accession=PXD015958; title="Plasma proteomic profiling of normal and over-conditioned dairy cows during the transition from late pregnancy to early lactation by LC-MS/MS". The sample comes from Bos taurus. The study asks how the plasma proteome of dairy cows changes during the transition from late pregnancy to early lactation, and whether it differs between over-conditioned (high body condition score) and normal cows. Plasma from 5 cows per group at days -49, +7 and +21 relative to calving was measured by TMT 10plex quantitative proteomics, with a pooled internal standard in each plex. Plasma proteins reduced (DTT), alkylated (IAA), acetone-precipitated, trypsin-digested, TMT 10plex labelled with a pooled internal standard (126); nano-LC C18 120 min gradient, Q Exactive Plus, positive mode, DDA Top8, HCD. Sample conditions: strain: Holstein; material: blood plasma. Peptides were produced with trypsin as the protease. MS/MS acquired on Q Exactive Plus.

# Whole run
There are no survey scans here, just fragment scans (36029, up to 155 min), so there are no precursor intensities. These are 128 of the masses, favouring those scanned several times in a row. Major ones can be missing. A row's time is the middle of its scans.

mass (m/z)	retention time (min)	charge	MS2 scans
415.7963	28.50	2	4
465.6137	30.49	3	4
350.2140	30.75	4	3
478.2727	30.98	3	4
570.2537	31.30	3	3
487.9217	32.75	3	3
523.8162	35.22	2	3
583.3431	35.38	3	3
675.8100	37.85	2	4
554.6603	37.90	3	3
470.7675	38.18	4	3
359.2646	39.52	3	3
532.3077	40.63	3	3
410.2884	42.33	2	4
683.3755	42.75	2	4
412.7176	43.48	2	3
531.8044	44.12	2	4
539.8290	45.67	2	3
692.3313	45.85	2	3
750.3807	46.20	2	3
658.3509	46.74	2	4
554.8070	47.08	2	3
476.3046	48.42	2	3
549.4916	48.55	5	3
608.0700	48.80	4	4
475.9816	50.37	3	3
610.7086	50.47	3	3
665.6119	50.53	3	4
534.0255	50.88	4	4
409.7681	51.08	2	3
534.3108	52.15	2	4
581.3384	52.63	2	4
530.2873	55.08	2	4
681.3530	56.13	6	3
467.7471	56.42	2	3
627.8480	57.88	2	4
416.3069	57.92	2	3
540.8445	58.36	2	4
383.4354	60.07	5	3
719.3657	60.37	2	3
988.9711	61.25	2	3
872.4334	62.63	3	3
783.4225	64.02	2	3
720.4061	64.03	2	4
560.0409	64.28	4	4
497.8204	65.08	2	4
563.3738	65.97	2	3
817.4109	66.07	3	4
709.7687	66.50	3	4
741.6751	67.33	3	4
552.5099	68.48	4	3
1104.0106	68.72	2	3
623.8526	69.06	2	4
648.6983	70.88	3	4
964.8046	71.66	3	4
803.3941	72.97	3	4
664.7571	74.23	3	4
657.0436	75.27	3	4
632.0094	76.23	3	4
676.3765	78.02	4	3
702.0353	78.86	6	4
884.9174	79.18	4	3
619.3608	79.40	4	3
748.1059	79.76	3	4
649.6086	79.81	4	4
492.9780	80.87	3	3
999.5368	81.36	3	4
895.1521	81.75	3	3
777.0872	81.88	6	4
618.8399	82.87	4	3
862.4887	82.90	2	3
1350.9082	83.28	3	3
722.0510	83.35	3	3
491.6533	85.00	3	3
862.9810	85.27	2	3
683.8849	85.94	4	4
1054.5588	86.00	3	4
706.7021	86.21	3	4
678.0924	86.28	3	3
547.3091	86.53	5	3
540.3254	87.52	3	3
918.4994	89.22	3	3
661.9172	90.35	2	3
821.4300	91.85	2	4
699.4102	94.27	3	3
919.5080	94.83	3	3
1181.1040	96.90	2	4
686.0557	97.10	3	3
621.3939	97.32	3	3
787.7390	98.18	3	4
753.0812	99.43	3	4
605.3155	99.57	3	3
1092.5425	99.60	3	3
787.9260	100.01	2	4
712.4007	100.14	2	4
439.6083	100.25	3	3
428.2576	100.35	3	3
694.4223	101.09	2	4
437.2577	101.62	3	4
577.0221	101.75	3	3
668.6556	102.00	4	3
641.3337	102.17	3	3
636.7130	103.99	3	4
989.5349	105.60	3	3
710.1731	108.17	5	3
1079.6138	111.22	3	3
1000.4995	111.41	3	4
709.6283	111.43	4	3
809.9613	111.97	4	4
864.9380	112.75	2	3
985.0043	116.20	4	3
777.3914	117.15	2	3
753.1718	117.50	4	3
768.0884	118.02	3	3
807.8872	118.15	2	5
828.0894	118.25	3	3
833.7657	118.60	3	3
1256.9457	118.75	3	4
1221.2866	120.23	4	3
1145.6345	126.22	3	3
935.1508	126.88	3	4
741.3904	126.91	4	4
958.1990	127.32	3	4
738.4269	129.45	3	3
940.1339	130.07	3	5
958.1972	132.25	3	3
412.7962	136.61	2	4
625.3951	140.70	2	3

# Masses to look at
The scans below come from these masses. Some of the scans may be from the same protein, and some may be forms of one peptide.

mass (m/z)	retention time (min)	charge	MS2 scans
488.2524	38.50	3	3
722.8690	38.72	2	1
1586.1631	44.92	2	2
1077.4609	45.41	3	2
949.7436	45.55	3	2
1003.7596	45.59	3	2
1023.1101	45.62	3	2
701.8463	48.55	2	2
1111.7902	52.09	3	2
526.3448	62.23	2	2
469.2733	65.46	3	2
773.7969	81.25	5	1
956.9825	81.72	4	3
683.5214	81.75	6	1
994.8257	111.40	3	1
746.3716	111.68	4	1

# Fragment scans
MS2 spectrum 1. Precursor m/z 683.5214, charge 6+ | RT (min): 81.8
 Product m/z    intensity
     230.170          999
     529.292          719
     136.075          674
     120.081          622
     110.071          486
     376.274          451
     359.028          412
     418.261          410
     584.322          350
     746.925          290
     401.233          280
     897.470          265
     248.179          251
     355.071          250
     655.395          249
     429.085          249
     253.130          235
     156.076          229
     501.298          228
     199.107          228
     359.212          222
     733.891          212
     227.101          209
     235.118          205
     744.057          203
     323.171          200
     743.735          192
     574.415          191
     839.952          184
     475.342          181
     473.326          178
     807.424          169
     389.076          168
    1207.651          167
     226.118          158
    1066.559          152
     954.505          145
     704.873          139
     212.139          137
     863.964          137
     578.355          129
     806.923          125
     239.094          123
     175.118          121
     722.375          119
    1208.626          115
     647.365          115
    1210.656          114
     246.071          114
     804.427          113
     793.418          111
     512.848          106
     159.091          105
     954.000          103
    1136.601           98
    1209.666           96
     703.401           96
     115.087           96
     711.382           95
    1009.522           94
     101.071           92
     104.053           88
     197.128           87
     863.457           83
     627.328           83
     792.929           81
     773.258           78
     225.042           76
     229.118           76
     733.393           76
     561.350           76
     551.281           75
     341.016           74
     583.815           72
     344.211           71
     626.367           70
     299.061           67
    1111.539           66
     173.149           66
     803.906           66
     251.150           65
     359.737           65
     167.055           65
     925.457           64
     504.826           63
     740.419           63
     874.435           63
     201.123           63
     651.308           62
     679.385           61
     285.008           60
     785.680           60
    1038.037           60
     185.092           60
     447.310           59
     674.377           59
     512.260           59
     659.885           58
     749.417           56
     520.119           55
Peaks accounted for: {"immonium Q": 101.071, "immonium F": 120.081, "immonium Y": 136.075, "y1": 175.118, "whole tag": 230.170, "int(PPQ)": 323.171, "b1": 344.211, "b2": 401.233, "a3": 501.298, "y6++": 504.826, "b3-NH3": 512.260, "b3": 529.292, "int(PPQLD)": 551.281, "y7++": 578.355, "y8++": 659.885, "y9++": 703.401, "y16+++": 711.382, "b9++": 722.375, "y17+++": 743.735, "y10++": 746.925, "b10++": 803.906, "y11++": 804.427, "y12++": 839.952, "b12-NH3++": 874.435, "y13++": 897.470, "y14++": 954.000, "y14++ isotope": 954.505, "y15-NH3++": 1009.522, "y16++": 1066.559}
Assignment: [TMT6plex]-NGQPESEDK[TMT6plex]YGTTPPQLDADSSYFLYSK[TMT6plex]LR selected as M+2 (confidence 0.98)

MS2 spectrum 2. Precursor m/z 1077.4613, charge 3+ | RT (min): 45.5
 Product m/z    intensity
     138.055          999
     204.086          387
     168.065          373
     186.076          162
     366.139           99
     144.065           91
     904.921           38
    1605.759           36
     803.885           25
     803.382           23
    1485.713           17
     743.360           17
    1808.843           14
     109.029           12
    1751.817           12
Peaks accounted for: nothing assigned
Assignment: no confident match

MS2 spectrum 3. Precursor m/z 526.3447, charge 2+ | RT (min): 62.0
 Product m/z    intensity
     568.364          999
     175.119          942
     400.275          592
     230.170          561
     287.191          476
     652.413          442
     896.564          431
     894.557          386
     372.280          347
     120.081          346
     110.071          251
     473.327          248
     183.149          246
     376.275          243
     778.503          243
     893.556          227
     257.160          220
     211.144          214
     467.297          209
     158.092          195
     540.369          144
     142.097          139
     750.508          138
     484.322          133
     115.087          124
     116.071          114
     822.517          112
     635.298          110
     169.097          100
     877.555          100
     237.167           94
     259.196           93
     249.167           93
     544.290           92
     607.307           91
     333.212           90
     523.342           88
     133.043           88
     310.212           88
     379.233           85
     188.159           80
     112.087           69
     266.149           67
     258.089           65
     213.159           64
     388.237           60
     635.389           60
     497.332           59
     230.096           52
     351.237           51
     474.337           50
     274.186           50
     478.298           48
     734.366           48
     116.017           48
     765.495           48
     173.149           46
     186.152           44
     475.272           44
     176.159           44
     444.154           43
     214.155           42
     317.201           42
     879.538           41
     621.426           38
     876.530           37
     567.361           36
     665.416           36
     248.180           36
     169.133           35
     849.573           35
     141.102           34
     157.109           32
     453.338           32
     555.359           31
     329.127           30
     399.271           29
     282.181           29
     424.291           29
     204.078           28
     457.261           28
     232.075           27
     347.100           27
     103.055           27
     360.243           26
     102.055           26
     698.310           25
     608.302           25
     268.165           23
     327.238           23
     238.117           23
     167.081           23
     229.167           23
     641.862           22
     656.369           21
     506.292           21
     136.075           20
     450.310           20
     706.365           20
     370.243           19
Peaks accounted for: {"immonium R-NH3": 112.087, "int(PA-CO)": 141.102, "y1-H2O": 157.109, "y1-NH3": 158.092, "int(PA)": 169.097, "y1": 175.119, "int(LP-CO)": 183.149, "int(LP)": 211.144, "int(IV)": 213.159, "whole tag": 230.170, "y2-NH3": 257.160, "a1": 259.196, "int(PAP)": 266.149, "y2": 274.186, "int(LPA)": 282.181, "b1": 287.191, "int(PIV)": 310.212, "y3-NH3": 370.243, "a2": 372.280, "int(LPAP)": 379.233, "b2": 400.275, "y4-NH3": 467.297, "int(PAPIV)": 478.298, "y4": 484.322, "b3": 497.332, "a4": 540.369, "y5": 555.359, "b4": 568.364, "y6-NH3": 635.389, "y6": 652.413, "b5": 665.416, "a6": 750.508, "y7": 765.495, "b6": 778.503}
Assignment: [TMT6plex]-GLPAPIVR (confidence 0.99)

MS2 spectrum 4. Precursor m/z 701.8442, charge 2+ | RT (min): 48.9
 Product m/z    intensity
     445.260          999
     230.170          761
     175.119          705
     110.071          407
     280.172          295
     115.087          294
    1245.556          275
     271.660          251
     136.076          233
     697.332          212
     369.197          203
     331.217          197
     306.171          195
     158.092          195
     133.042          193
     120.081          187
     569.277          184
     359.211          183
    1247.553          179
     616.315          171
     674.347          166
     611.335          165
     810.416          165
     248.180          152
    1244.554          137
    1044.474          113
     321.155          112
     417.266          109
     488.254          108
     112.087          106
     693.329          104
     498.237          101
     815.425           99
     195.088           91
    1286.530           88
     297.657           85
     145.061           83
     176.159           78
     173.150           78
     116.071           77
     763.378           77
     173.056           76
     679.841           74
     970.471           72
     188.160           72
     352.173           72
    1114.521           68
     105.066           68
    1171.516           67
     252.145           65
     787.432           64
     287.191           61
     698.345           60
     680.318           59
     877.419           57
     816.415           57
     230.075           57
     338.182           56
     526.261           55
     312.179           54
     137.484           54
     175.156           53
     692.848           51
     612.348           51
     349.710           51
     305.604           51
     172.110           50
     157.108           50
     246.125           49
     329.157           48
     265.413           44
Peaks accounted for: {"immonium R-NH3": 112.087, "immonium F": 120.081, "immonium Y": 136.076, "y1-H2O": 157.108, "y1-NH3": 158.092, "y1": 175.119, "whole tag": 230.170, "y2-NH3": 321.155, "a1": 331.217, "y2": 338.182, "b1": 359.211, "b2": 488.254, "y4": 526.261, "b3": 616.315, "prec-NH3++": 693.329, "b4": 763.378, "b5": 877.419, "y8": 1044.474}
Assignment: [TMT6plex]-EEQFNSTYR (confidence 0.99)

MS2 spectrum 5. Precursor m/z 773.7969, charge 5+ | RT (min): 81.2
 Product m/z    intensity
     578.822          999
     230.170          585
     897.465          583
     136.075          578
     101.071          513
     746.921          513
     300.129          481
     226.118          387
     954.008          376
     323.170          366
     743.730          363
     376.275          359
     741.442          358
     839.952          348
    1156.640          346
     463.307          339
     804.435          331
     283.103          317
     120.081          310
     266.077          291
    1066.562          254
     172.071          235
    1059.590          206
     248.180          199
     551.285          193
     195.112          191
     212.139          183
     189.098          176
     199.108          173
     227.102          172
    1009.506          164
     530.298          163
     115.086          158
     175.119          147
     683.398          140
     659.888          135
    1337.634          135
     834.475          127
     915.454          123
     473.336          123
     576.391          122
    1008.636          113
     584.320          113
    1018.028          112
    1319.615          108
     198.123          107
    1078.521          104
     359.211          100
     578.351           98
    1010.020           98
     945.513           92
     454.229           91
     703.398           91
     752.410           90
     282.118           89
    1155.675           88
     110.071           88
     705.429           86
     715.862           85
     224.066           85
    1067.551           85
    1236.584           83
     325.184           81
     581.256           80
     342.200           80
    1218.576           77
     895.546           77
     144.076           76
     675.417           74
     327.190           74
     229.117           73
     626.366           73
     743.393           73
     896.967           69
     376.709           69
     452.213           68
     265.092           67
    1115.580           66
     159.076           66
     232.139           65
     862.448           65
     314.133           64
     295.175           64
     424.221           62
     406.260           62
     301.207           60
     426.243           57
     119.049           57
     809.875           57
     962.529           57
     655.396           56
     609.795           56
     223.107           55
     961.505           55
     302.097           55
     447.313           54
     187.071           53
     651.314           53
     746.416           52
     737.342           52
Peaks accounted for: {"immonium Q": 101.071, "immonium F": 120.081, "immonium Y": 136.075, "a2": 144.076, "b2": 172.071, "y1": 175.119, "whole tag": 230.170, "b3-H2O": 282.118, "b3-NH3": 283.103, "b3": 300.129, "int(DAD)": 302.097, "int(PES)": 314.133, "int(PPQ)": 323.170, "int(YFL)": 424.221, "int(PQLD)": 454.229, "int(PPQLD)": 551.285, "y7++": 578.351, "y8++": 659.888, "y9++": 703.398, "y17+++": 743.730, "y10++": 746.921, "y11++": 804.435, "b13-H2O++": 809.875, "y12++": 839.952, "y5": 895.546, "y13++": 897.465, "int(PESEDK[TMT6plex])": 915.454, "y14++": 954.008, "y6": 1008.636, "y15++": 1018.028, "y16++": 1066.562}
Assignment: NGQPESEDK[TMT6plex]YGTTPPQLDADSSYFLYSK[TMT6plex]LR (confidence 0.90)

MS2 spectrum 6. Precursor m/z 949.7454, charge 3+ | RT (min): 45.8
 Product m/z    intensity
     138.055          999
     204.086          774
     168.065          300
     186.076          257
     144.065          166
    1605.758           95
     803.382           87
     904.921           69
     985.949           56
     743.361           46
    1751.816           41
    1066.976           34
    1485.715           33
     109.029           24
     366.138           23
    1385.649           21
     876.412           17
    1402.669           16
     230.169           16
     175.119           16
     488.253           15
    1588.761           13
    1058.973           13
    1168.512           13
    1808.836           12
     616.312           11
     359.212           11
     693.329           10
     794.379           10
Peaks accounted for: {"HexNAc fragment oxonium": 138.055, "HexNAc fragment oxonium": 144.065, "HexNAc-2H2O oxonium": 168.065, "y1": 175.119, "HexNAc-H2O oxonium": 186.076, "HexNAc oxonium": 204.086, "whole tag": 230.169, "b1": 359.212, "HexHexNAc oxonium": 366.138, "b2": 488.253, "b3": 616.312, "Y1++": 803.382, "Y1+Fuc++": 876.412, "Y2++": 904.921, "Y3++": 985.949, "Y4++": 1066.976, "Y0": 1402.669, "Y1": 1605.758, "Y1+Fuc": 1751.816, "Y2": 1808.836}
Assignment: [TMT6plex]-EEQFN[Glycan:HexNAc4Hex3Fuc1]STYR (confidence 0.90)

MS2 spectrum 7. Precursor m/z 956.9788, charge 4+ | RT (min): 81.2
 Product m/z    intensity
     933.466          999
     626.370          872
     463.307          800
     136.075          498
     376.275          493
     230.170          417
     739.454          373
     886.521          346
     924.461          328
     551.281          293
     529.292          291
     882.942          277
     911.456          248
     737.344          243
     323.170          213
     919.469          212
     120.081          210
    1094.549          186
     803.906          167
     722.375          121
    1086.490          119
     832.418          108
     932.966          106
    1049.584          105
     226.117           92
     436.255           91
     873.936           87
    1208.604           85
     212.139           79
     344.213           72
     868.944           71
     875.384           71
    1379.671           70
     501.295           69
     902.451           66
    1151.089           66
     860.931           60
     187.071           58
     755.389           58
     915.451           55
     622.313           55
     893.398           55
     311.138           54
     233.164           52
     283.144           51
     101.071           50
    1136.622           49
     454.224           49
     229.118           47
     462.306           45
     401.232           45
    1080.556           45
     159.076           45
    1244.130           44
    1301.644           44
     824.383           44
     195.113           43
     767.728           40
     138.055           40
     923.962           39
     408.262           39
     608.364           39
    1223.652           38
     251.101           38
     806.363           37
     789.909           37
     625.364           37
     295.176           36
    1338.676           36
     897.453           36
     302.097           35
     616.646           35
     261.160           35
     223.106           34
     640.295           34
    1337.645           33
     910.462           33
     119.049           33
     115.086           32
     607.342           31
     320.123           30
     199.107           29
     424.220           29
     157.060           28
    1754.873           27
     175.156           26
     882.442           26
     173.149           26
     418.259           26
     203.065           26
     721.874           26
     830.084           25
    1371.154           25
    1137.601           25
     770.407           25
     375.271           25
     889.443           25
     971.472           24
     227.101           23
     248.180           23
Peaks accounted for: {"immonium Q": 101.071, "immonium F": 120.081, "immonium Y": 136.075, "int(GT)": 159.076, "int(DA)": 187.071, "int(PP)": 195.113, "int(TP)": 199.107, "int(DS)": 203.065, "int(SY-CO)": 223.106, "int(QP)": 226.117, "int(PE)": 227.101, "int(LD)": 229.118, "whole tag": 230.170, "int(FL-CO)": 233.164, "int(SY)": 251.101, "int(FL)": 261.160, "int(YF-CO)": 283.144, "int(DAD)": 302.097, "int(YF)": 311.138, "int(PPQ)": 323.170, "b1": 344.213, "y1": 376.275, "b2": 401.232, "int(YFL)": 424.220, "int(PPQL)": 436.255, "y2": 463.307, "a3": 501.295, "b3": 529.292, "int(PPQLD)": 551.281, "y3-H2O": 608.364, "y3": 626.370, "int(PQLDAD)": 640.295, "b9++": 722.375, "y4": 739.454, "b5": 755.389, "b10++": 803.906, "b11++": 832.418, "b12-H2O++": 873.936, "b12++": 882.942, "y5": 886.521, "b13-H2O++": 924.461, "b13++": 933.466, "y6": 1049.584, "b8": 1086.490, "b16++": 1094.549, "y7": 1136.622, "b17++": 1151.089, "b18++": 1208.604, "y8": 1223.652, "b19++": 1244.130, "b20++": 1301.644, "y9": 1338.676, "b22-H2O++": 1379.671}
Assignment: [TMT6plex]-NGQPESEDK[TMT6plex]YGTTPPQLDADSSYFLYSK[TMT6plex] (confidence 0.99)

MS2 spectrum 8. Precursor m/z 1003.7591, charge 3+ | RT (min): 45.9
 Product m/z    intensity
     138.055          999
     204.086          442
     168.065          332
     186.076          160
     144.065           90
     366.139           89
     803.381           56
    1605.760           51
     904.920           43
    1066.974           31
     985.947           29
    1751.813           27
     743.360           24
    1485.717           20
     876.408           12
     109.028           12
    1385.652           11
Peaks accounted for: nothing assigned
Assignment: unknown

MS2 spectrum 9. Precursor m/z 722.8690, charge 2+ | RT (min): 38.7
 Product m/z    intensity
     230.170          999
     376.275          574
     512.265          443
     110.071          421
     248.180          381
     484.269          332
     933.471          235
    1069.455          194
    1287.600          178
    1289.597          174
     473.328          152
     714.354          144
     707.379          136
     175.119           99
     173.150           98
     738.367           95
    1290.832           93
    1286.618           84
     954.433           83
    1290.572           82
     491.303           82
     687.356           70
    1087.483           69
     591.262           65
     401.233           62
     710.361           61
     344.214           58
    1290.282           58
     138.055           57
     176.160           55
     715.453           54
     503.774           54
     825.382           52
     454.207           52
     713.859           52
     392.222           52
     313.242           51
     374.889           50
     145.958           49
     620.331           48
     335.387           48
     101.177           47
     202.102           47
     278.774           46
Against scan 7, this peptide measures about 2380.16 Da lighter. The peaks in common include that scan's b1, b2 and y1.
Peaks accounted for: {"whole tag": 230.170, "b1": 344.214, "y1": 376.275, "b2": 401.233, "a3": 484.269, "y2": 491.303, "b3": 512.265, "y4": 707.379, "a5": 710.361, "prec-H2O++": 713.859, "prec-NH3++": 714.354, "b5": 738.367, "b6": 825.382, "y6": 933.471, "b7": 954.433, "b8": 1069.455}
Assignment: [TMT6plex]-NGQ[Ammonia-loss]PESEDK[TMT6plex] (confidence 0.90)

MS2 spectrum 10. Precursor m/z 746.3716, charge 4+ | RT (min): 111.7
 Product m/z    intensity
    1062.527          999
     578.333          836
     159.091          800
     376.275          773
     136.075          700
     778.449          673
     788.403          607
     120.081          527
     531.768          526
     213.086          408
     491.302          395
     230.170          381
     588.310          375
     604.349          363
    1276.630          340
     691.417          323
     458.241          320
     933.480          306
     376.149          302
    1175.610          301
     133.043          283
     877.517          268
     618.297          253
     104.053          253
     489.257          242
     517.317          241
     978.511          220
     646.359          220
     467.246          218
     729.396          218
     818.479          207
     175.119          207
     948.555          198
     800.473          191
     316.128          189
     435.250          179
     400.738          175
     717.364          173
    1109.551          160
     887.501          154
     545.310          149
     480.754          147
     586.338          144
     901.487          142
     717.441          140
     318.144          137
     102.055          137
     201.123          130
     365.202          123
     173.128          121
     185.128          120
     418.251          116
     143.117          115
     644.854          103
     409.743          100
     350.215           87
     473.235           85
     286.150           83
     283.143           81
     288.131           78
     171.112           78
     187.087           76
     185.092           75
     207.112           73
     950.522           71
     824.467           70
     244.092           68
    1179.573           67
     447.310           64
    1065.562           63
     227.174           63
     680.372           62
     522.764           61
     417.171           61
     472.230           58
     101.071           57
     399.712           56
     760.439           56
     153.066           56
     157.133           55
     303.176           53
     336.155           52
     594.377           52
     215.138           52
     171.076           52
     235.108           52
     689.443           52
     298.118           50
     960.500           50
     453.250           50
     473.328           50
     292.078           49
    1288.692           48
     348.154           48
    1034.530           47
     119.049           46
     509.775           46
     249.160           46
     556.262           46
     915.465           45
Peaks accounted for: {"immonium Q": 101.071, "immonium E": 102.055, "immonium M": 104.053, "immonium F": 120.081, "immonium C(cam)": 133.043, "immonium Y": 136.075, "immonium W": 159.091, "y1": 175.119, "whole tag": 230.170, "y2-NH3": 286.150, "y2": 303.176, "int(TSF-H2O)": 318.144, "int(TSF)": 336.155, "int(YPD)": 376.149, "b2": 418.251, "y3-NH3": 472.230, "y3": 489.257, "b3": 517.317, "b4-H2O": 586.338, "b4": 604.349, "y4": 618.297, "y5": 717.364, "y6": 788.403, "b6-H2O": 800.473, "b6": 818.479, "y7": 901.487, "a7": 950.522, "b7-H2O": 960.500, "b7": 978.511, "b8": 1109.551, "y9": 1179.573, "y10": 1276.630}
Assignment: [TMT6plex]-STVSLTC[Carbamidomethyl]MVTSFYPDYIAVEWQR (confidence 0.99)
Apparently also in the isolation window: [TMT6plex]-DSITTWEILAVSLSDK[TMT6plex], 3+, precursor 746.09. Ions: y1 376.275, y2 491.302, b3 545.310, y3 578.333, b4 646.359, y4 691.417, y5 778.449, y6 877.517, b6 933.480, y7 948.555, b7 1062.527, b8 1175.610, b9 1288.692

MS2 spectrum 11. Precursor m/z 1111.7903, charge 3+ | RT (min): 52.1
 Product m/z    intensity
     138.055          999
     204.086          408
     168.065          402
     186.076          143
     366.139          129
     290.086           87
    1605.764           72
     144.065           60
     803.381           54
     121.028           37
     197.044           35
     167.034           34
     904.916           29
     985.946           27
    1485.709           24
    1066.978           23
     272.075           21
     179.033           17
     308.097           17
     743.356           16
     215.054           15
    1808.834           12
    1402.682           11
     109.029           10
Peaks accounted for: nothing assigned
Assignment: unidentified

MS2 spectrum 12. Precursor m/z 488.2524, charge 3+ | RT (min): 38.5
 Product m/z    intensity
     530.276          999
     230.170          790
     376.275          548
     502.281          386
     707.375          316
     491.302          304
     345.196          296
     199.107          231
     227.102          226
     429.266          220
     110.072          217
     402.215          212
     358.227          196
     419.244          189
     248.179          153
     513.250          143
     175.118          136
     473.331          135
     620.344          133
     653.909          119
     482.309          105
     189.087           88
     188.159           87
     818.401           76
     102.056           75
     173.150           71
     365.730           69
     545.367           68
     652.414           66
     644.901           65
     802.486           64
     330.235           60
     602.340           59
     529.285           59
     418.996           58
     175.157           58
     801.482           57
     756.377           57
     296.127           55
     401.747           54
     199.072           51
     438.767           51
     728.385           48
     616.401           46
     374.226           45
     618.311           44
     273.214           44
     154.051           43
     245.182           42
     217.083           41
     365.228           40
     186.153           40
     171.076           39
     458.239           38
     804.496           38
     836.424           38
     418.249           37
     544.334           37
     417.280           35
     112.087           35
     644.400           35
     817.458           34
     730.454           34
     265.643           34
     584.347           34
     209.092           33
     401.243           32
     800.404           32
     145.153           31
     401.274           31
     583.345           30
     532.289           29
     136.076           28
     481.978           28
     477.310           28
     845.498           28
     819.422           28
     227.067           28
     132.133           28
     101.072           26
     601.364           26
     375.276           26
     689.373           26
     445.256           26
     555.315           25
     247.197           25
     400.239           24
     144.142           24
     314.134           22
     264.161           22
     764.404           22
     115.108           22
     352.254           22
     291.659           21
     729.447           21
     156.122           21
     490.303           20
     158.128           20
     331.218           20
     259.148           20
Relative to scan 9, this peptide measures about 18.01 Da heavier. The peaks in common include that scan's y1, y2 and y4. Moved by the same mass: scan 9's b3 to 530.276, b5 to 756.377.
Peaks accounted for: {"immonium Q": 101.072, "immonium E": 102.056, "whole tag": 230.170, "int(PES)": 314.134, "b1": 345.196, "a2": 374.226, "y1": 376.275, "b2": 402.215, "y6-H2O++": 458.239, "y2": 491.302, "a3": 502.281, "b3-NH3": 513.250, "b3": 530.276, "y3-H2O": 602.340, "y3": 620.344, "y4-H2O": 689.373, "y4": 707.375, "b5": 756.377, "y5-H2O": 818.401, "y5": 836.424}
Assignment: [TMT6plex]-N[Deamidated]GQPESEDK[TMT6plex] (confidence 0.99)

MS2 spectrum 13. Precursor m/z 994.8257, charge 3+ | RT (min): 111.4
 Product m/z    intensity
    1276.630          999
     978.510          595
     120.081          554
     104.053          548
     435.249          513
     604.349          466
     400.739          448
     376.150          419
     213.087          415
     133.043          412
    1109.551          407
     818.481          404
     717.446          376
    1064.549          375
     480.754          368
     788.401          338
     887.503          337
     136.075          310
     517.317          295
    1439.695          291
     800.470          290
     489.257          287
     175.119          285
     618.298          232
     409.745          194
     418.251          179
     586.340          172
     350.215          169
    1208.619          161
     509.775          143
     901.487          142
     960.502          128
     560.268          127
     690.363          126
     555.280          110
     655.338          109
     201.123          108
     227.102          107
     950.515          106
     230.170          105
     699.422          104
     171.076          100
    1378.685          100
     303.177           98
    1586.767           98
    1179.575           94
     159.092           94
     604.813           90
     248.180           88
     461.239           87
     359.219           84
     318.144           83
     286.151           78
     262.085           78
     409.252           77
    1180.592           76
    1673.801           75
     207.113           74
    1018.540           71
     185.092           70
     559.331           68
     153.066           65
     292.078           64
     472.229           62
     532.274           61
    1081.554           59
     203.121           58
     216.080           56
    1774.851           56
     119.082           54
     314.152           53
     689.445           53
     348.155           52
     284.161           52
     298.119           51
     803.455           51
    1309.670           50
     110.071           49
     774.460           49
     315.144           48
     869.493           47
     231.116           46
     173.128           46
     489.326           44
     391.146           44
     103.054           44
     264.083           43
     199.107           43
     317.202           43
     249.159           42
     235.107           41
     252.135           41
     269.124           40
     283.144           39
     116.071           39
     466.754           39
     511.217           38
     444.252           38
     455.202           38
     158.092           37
The same neutral mass as scan 10, at another charge and at about the same time. Recurring here: scan 10's y1, y2, y3, y4, y6, y7, y9 and y10.
Peaks accounted for: {"immonium M": 104.053, "immonium F": 120.081, "immonium C(cam)": 133.043, "immonium Y": 136.075, "y1-NH3": 158.092, "immonium W": 159.092, "int(TV-CO)": 173.128, "y1": 175.119, "int(PD-CO)": 185.092, "int(TV)": 201.123, "int(MV-CO)": 203.121, "int(SF-CO)": 207.113, "int(PD)": 213.087, "whole tag": 230.170, "int(MV)": 231.116, "int(SF)": 235.107, "int(TC[Carbamidomethyl])": 262.085, "int(C[Carbamidomethyl]M-CO)": 264.083, "y2-NH3": 286.151, "int(C[Carbamidomethyl]M)": 292.078, "y2": 303.177, "int(WQ)": 315.144, "b1": 317.202, "int(YPD)": 376.150, "int(C[Carbamidomethyl]MV)": 391.146, "b2": 418.251, "y3-NH3": 472.229, "y3": 489.257, "a3": 489.326, "b3": 517.317, "int(PDYIA)": 560.268, "b4-H2O": 586.340, "b4": 604.349, "y4": 618.298, "b5-H2O": 699.422, "y6": 788.401, "b6-H2O": 800.470, "b6": 818.481, "y7": 901.487, "a7": 950.515, "b7-H2O": 960.502, "b7": 978.510, "y8": 1064.549, "a8": 1081.554, "b8": 1109.551, "y9": 1179.575, "b9": 1208.619, "y10": 1276.630, "b10": 1309.670, "b11-H2O": 1378.685, "y11": 1439.695, "y12": 1586.767, "y13": 1673.801, "y14": 1774.851}
Assignment: [TMT6plex]-STVSLTC[Carbamidomethyl]MVTSFYPDYIAVEWQR (confidence 0.99)

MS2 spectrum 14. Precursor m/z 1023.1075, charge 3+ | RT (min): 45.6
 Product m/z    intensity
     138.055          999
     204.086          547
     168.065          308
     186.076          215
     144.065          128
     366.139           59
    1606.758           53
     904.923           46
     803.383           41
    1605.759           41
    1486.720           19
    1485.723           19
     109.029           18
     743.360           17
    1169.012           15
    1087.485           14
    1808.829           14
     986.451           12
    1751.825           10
Peaks accounted for: nothing assigned
Assignment: unidentified

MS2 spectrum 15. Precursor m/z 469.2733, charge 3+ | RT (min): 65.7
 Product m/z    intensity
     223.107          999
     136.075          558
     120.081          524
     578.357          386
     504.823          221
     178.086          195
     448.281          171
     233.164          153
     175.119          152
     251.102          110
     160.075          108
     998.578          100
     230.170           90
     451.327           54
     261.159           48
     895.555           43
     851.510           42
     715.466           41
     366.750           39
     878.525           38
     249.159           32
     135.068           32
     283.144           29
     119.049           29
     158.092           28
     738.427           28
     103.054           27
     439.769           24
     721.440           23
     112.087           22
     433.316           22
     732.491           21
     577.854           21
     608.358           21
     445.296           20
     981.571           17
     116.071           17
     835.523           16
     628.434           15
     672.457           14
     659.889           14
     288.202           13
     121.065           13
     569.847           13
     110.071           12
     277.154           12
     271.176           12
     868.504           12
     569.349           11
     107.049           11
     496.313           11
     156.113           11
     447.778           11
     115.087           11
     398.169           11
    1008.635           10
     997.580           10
Against scan 5, the neutral mass is about 2459.15 Da lighter. The peaks in common include scan 5's y1, y5, y6, y7++ and y8++.
Peaks accounted for: {"immonium R-NH3": 112.087, "immonium F": 120.081, "immonium Y": 136.075, "y1-NH3": 158.092, "y1": 175.119, "a2": 223.107, "whole tag": 230.170, "int(FL-CO)": 233.164, "int(LY-CO)": 249.159, "b2": 251.102, "int(FL)": 261.159, "y2-NH3": 271.176, "int(LY)": 277.154, "y2": 288.202, "y4++": 366.750, "b3": 398.169, "y5-NH3++": 439.769, "int(SK[TMT6plex])": 445.296, "y5++": 448.281, "y6-NH3++": 496.313, "y6++": 504.823, "y7-H2O++": 569.349, "y7-NH3++": 569.847, "y7++": 578.357, "int(YSK[TMT6plex])": 608.358, "y3-NH3": 628.434, "y8++": 659.889, "y4-NH3": 715.466, "int(LYSK[TMT6plex])": 721.440, "y4": 732.491, "y5-NH3": 878.525, "y5": 895.555, "y6": 1008.635}
Assignment: SYFLYSK[TMT6plex]LR (confidence 0.99)

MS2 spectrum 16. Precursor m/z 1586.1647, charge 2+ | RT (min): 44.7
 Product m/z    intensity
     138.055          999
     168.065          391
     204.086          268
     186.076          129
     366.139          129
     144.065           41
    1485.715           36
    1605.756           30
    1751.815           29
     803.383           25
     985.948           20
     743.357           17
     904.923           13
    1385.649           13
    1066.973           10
Peaks accounted for: nothing assigned
Assignment: unidentified

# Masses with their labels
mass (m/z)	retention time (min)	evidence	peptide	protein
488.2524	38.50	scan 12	[TMT6plex]-N[Deamidated]GQPESEDK[TMT6plex]	Ig-like domain-containing protein (A0A3Q1M3L6)
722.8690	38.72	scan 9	[TMT6plex]-NGQ[Ammonia-loss]PESEDK[TMT6plex]	Ig-like domain-containing protein (A0A3Q1M3L6)
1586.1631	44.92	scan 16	unknown	-
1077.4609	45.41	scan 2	unknown	-
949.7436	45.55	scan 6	[TMT6plex]-EEQFN[Glycan:HexNAc4Hex3Fuc1]STYR	Ig-like domain-containing protein (A0A3Q1M3L6)
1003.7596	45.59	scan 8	unknown	-
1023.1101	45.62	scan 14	unknown	-
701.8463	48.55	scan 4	[TMT6plex]-EEQFNSTYR	Ig-like domain-containing protein (A0A3Q1M3L6)
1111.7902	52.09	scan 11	unknown	-
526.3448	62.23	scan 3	[TMT6plex]-GLPAPIVR	Ig-like domain-containing protein (A0A3Q1M3L6)
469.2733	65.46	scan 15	SYFLYSK[TMT6plex]LR	Ig-like domain-containing protein (A0A3Q1M3L6)
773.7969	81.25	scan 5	NGQPESEDK[TMT6plex]YGTTPPQLDADSSYFLYSK[TMT6plex]LR	Ig-like domain-containing protein (A0A3Q1M3L6)
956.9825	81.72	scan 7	[TMT6plex]-NGQPESEDK[TMT6plex]YGTTPPQLDADSSYFLYSK[TMT6plex]	Ig-like domain-containing protein (A0A3Q1M3L6)
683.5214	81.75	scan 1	[TMT6plex]-NGQPESEDK[TMT6plex]YGTTPPQLDADSSYFLYSK[TMT6plex]LR selected as M+2	Ig-like domain-containing protein (A0A3Q1M3L6)
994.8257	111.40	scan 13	[TMT6plex]-STVSLTC[Carbamidomethyl]MVTSFYPDYIAVEWQR	Ig-like domain-containing protein (A0A3Q1M3L6)
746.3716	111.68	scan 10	[TMT6plex]-STVSLTC[Carbamidomethyl]MVTSFYPDYIAVEWQR	Ig-like domain-containing protein (A0A3Q1M3L6)

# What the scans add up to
- Scans 1, 3, 4, 5, 6, 7, 9, 10, 12, 13 and 15: 7 peptides of Ig-like domain-containing protein (A0A3Q1M3L6). These scans cover residues 199-207, 233-240 and 267-319 of its 425 residues.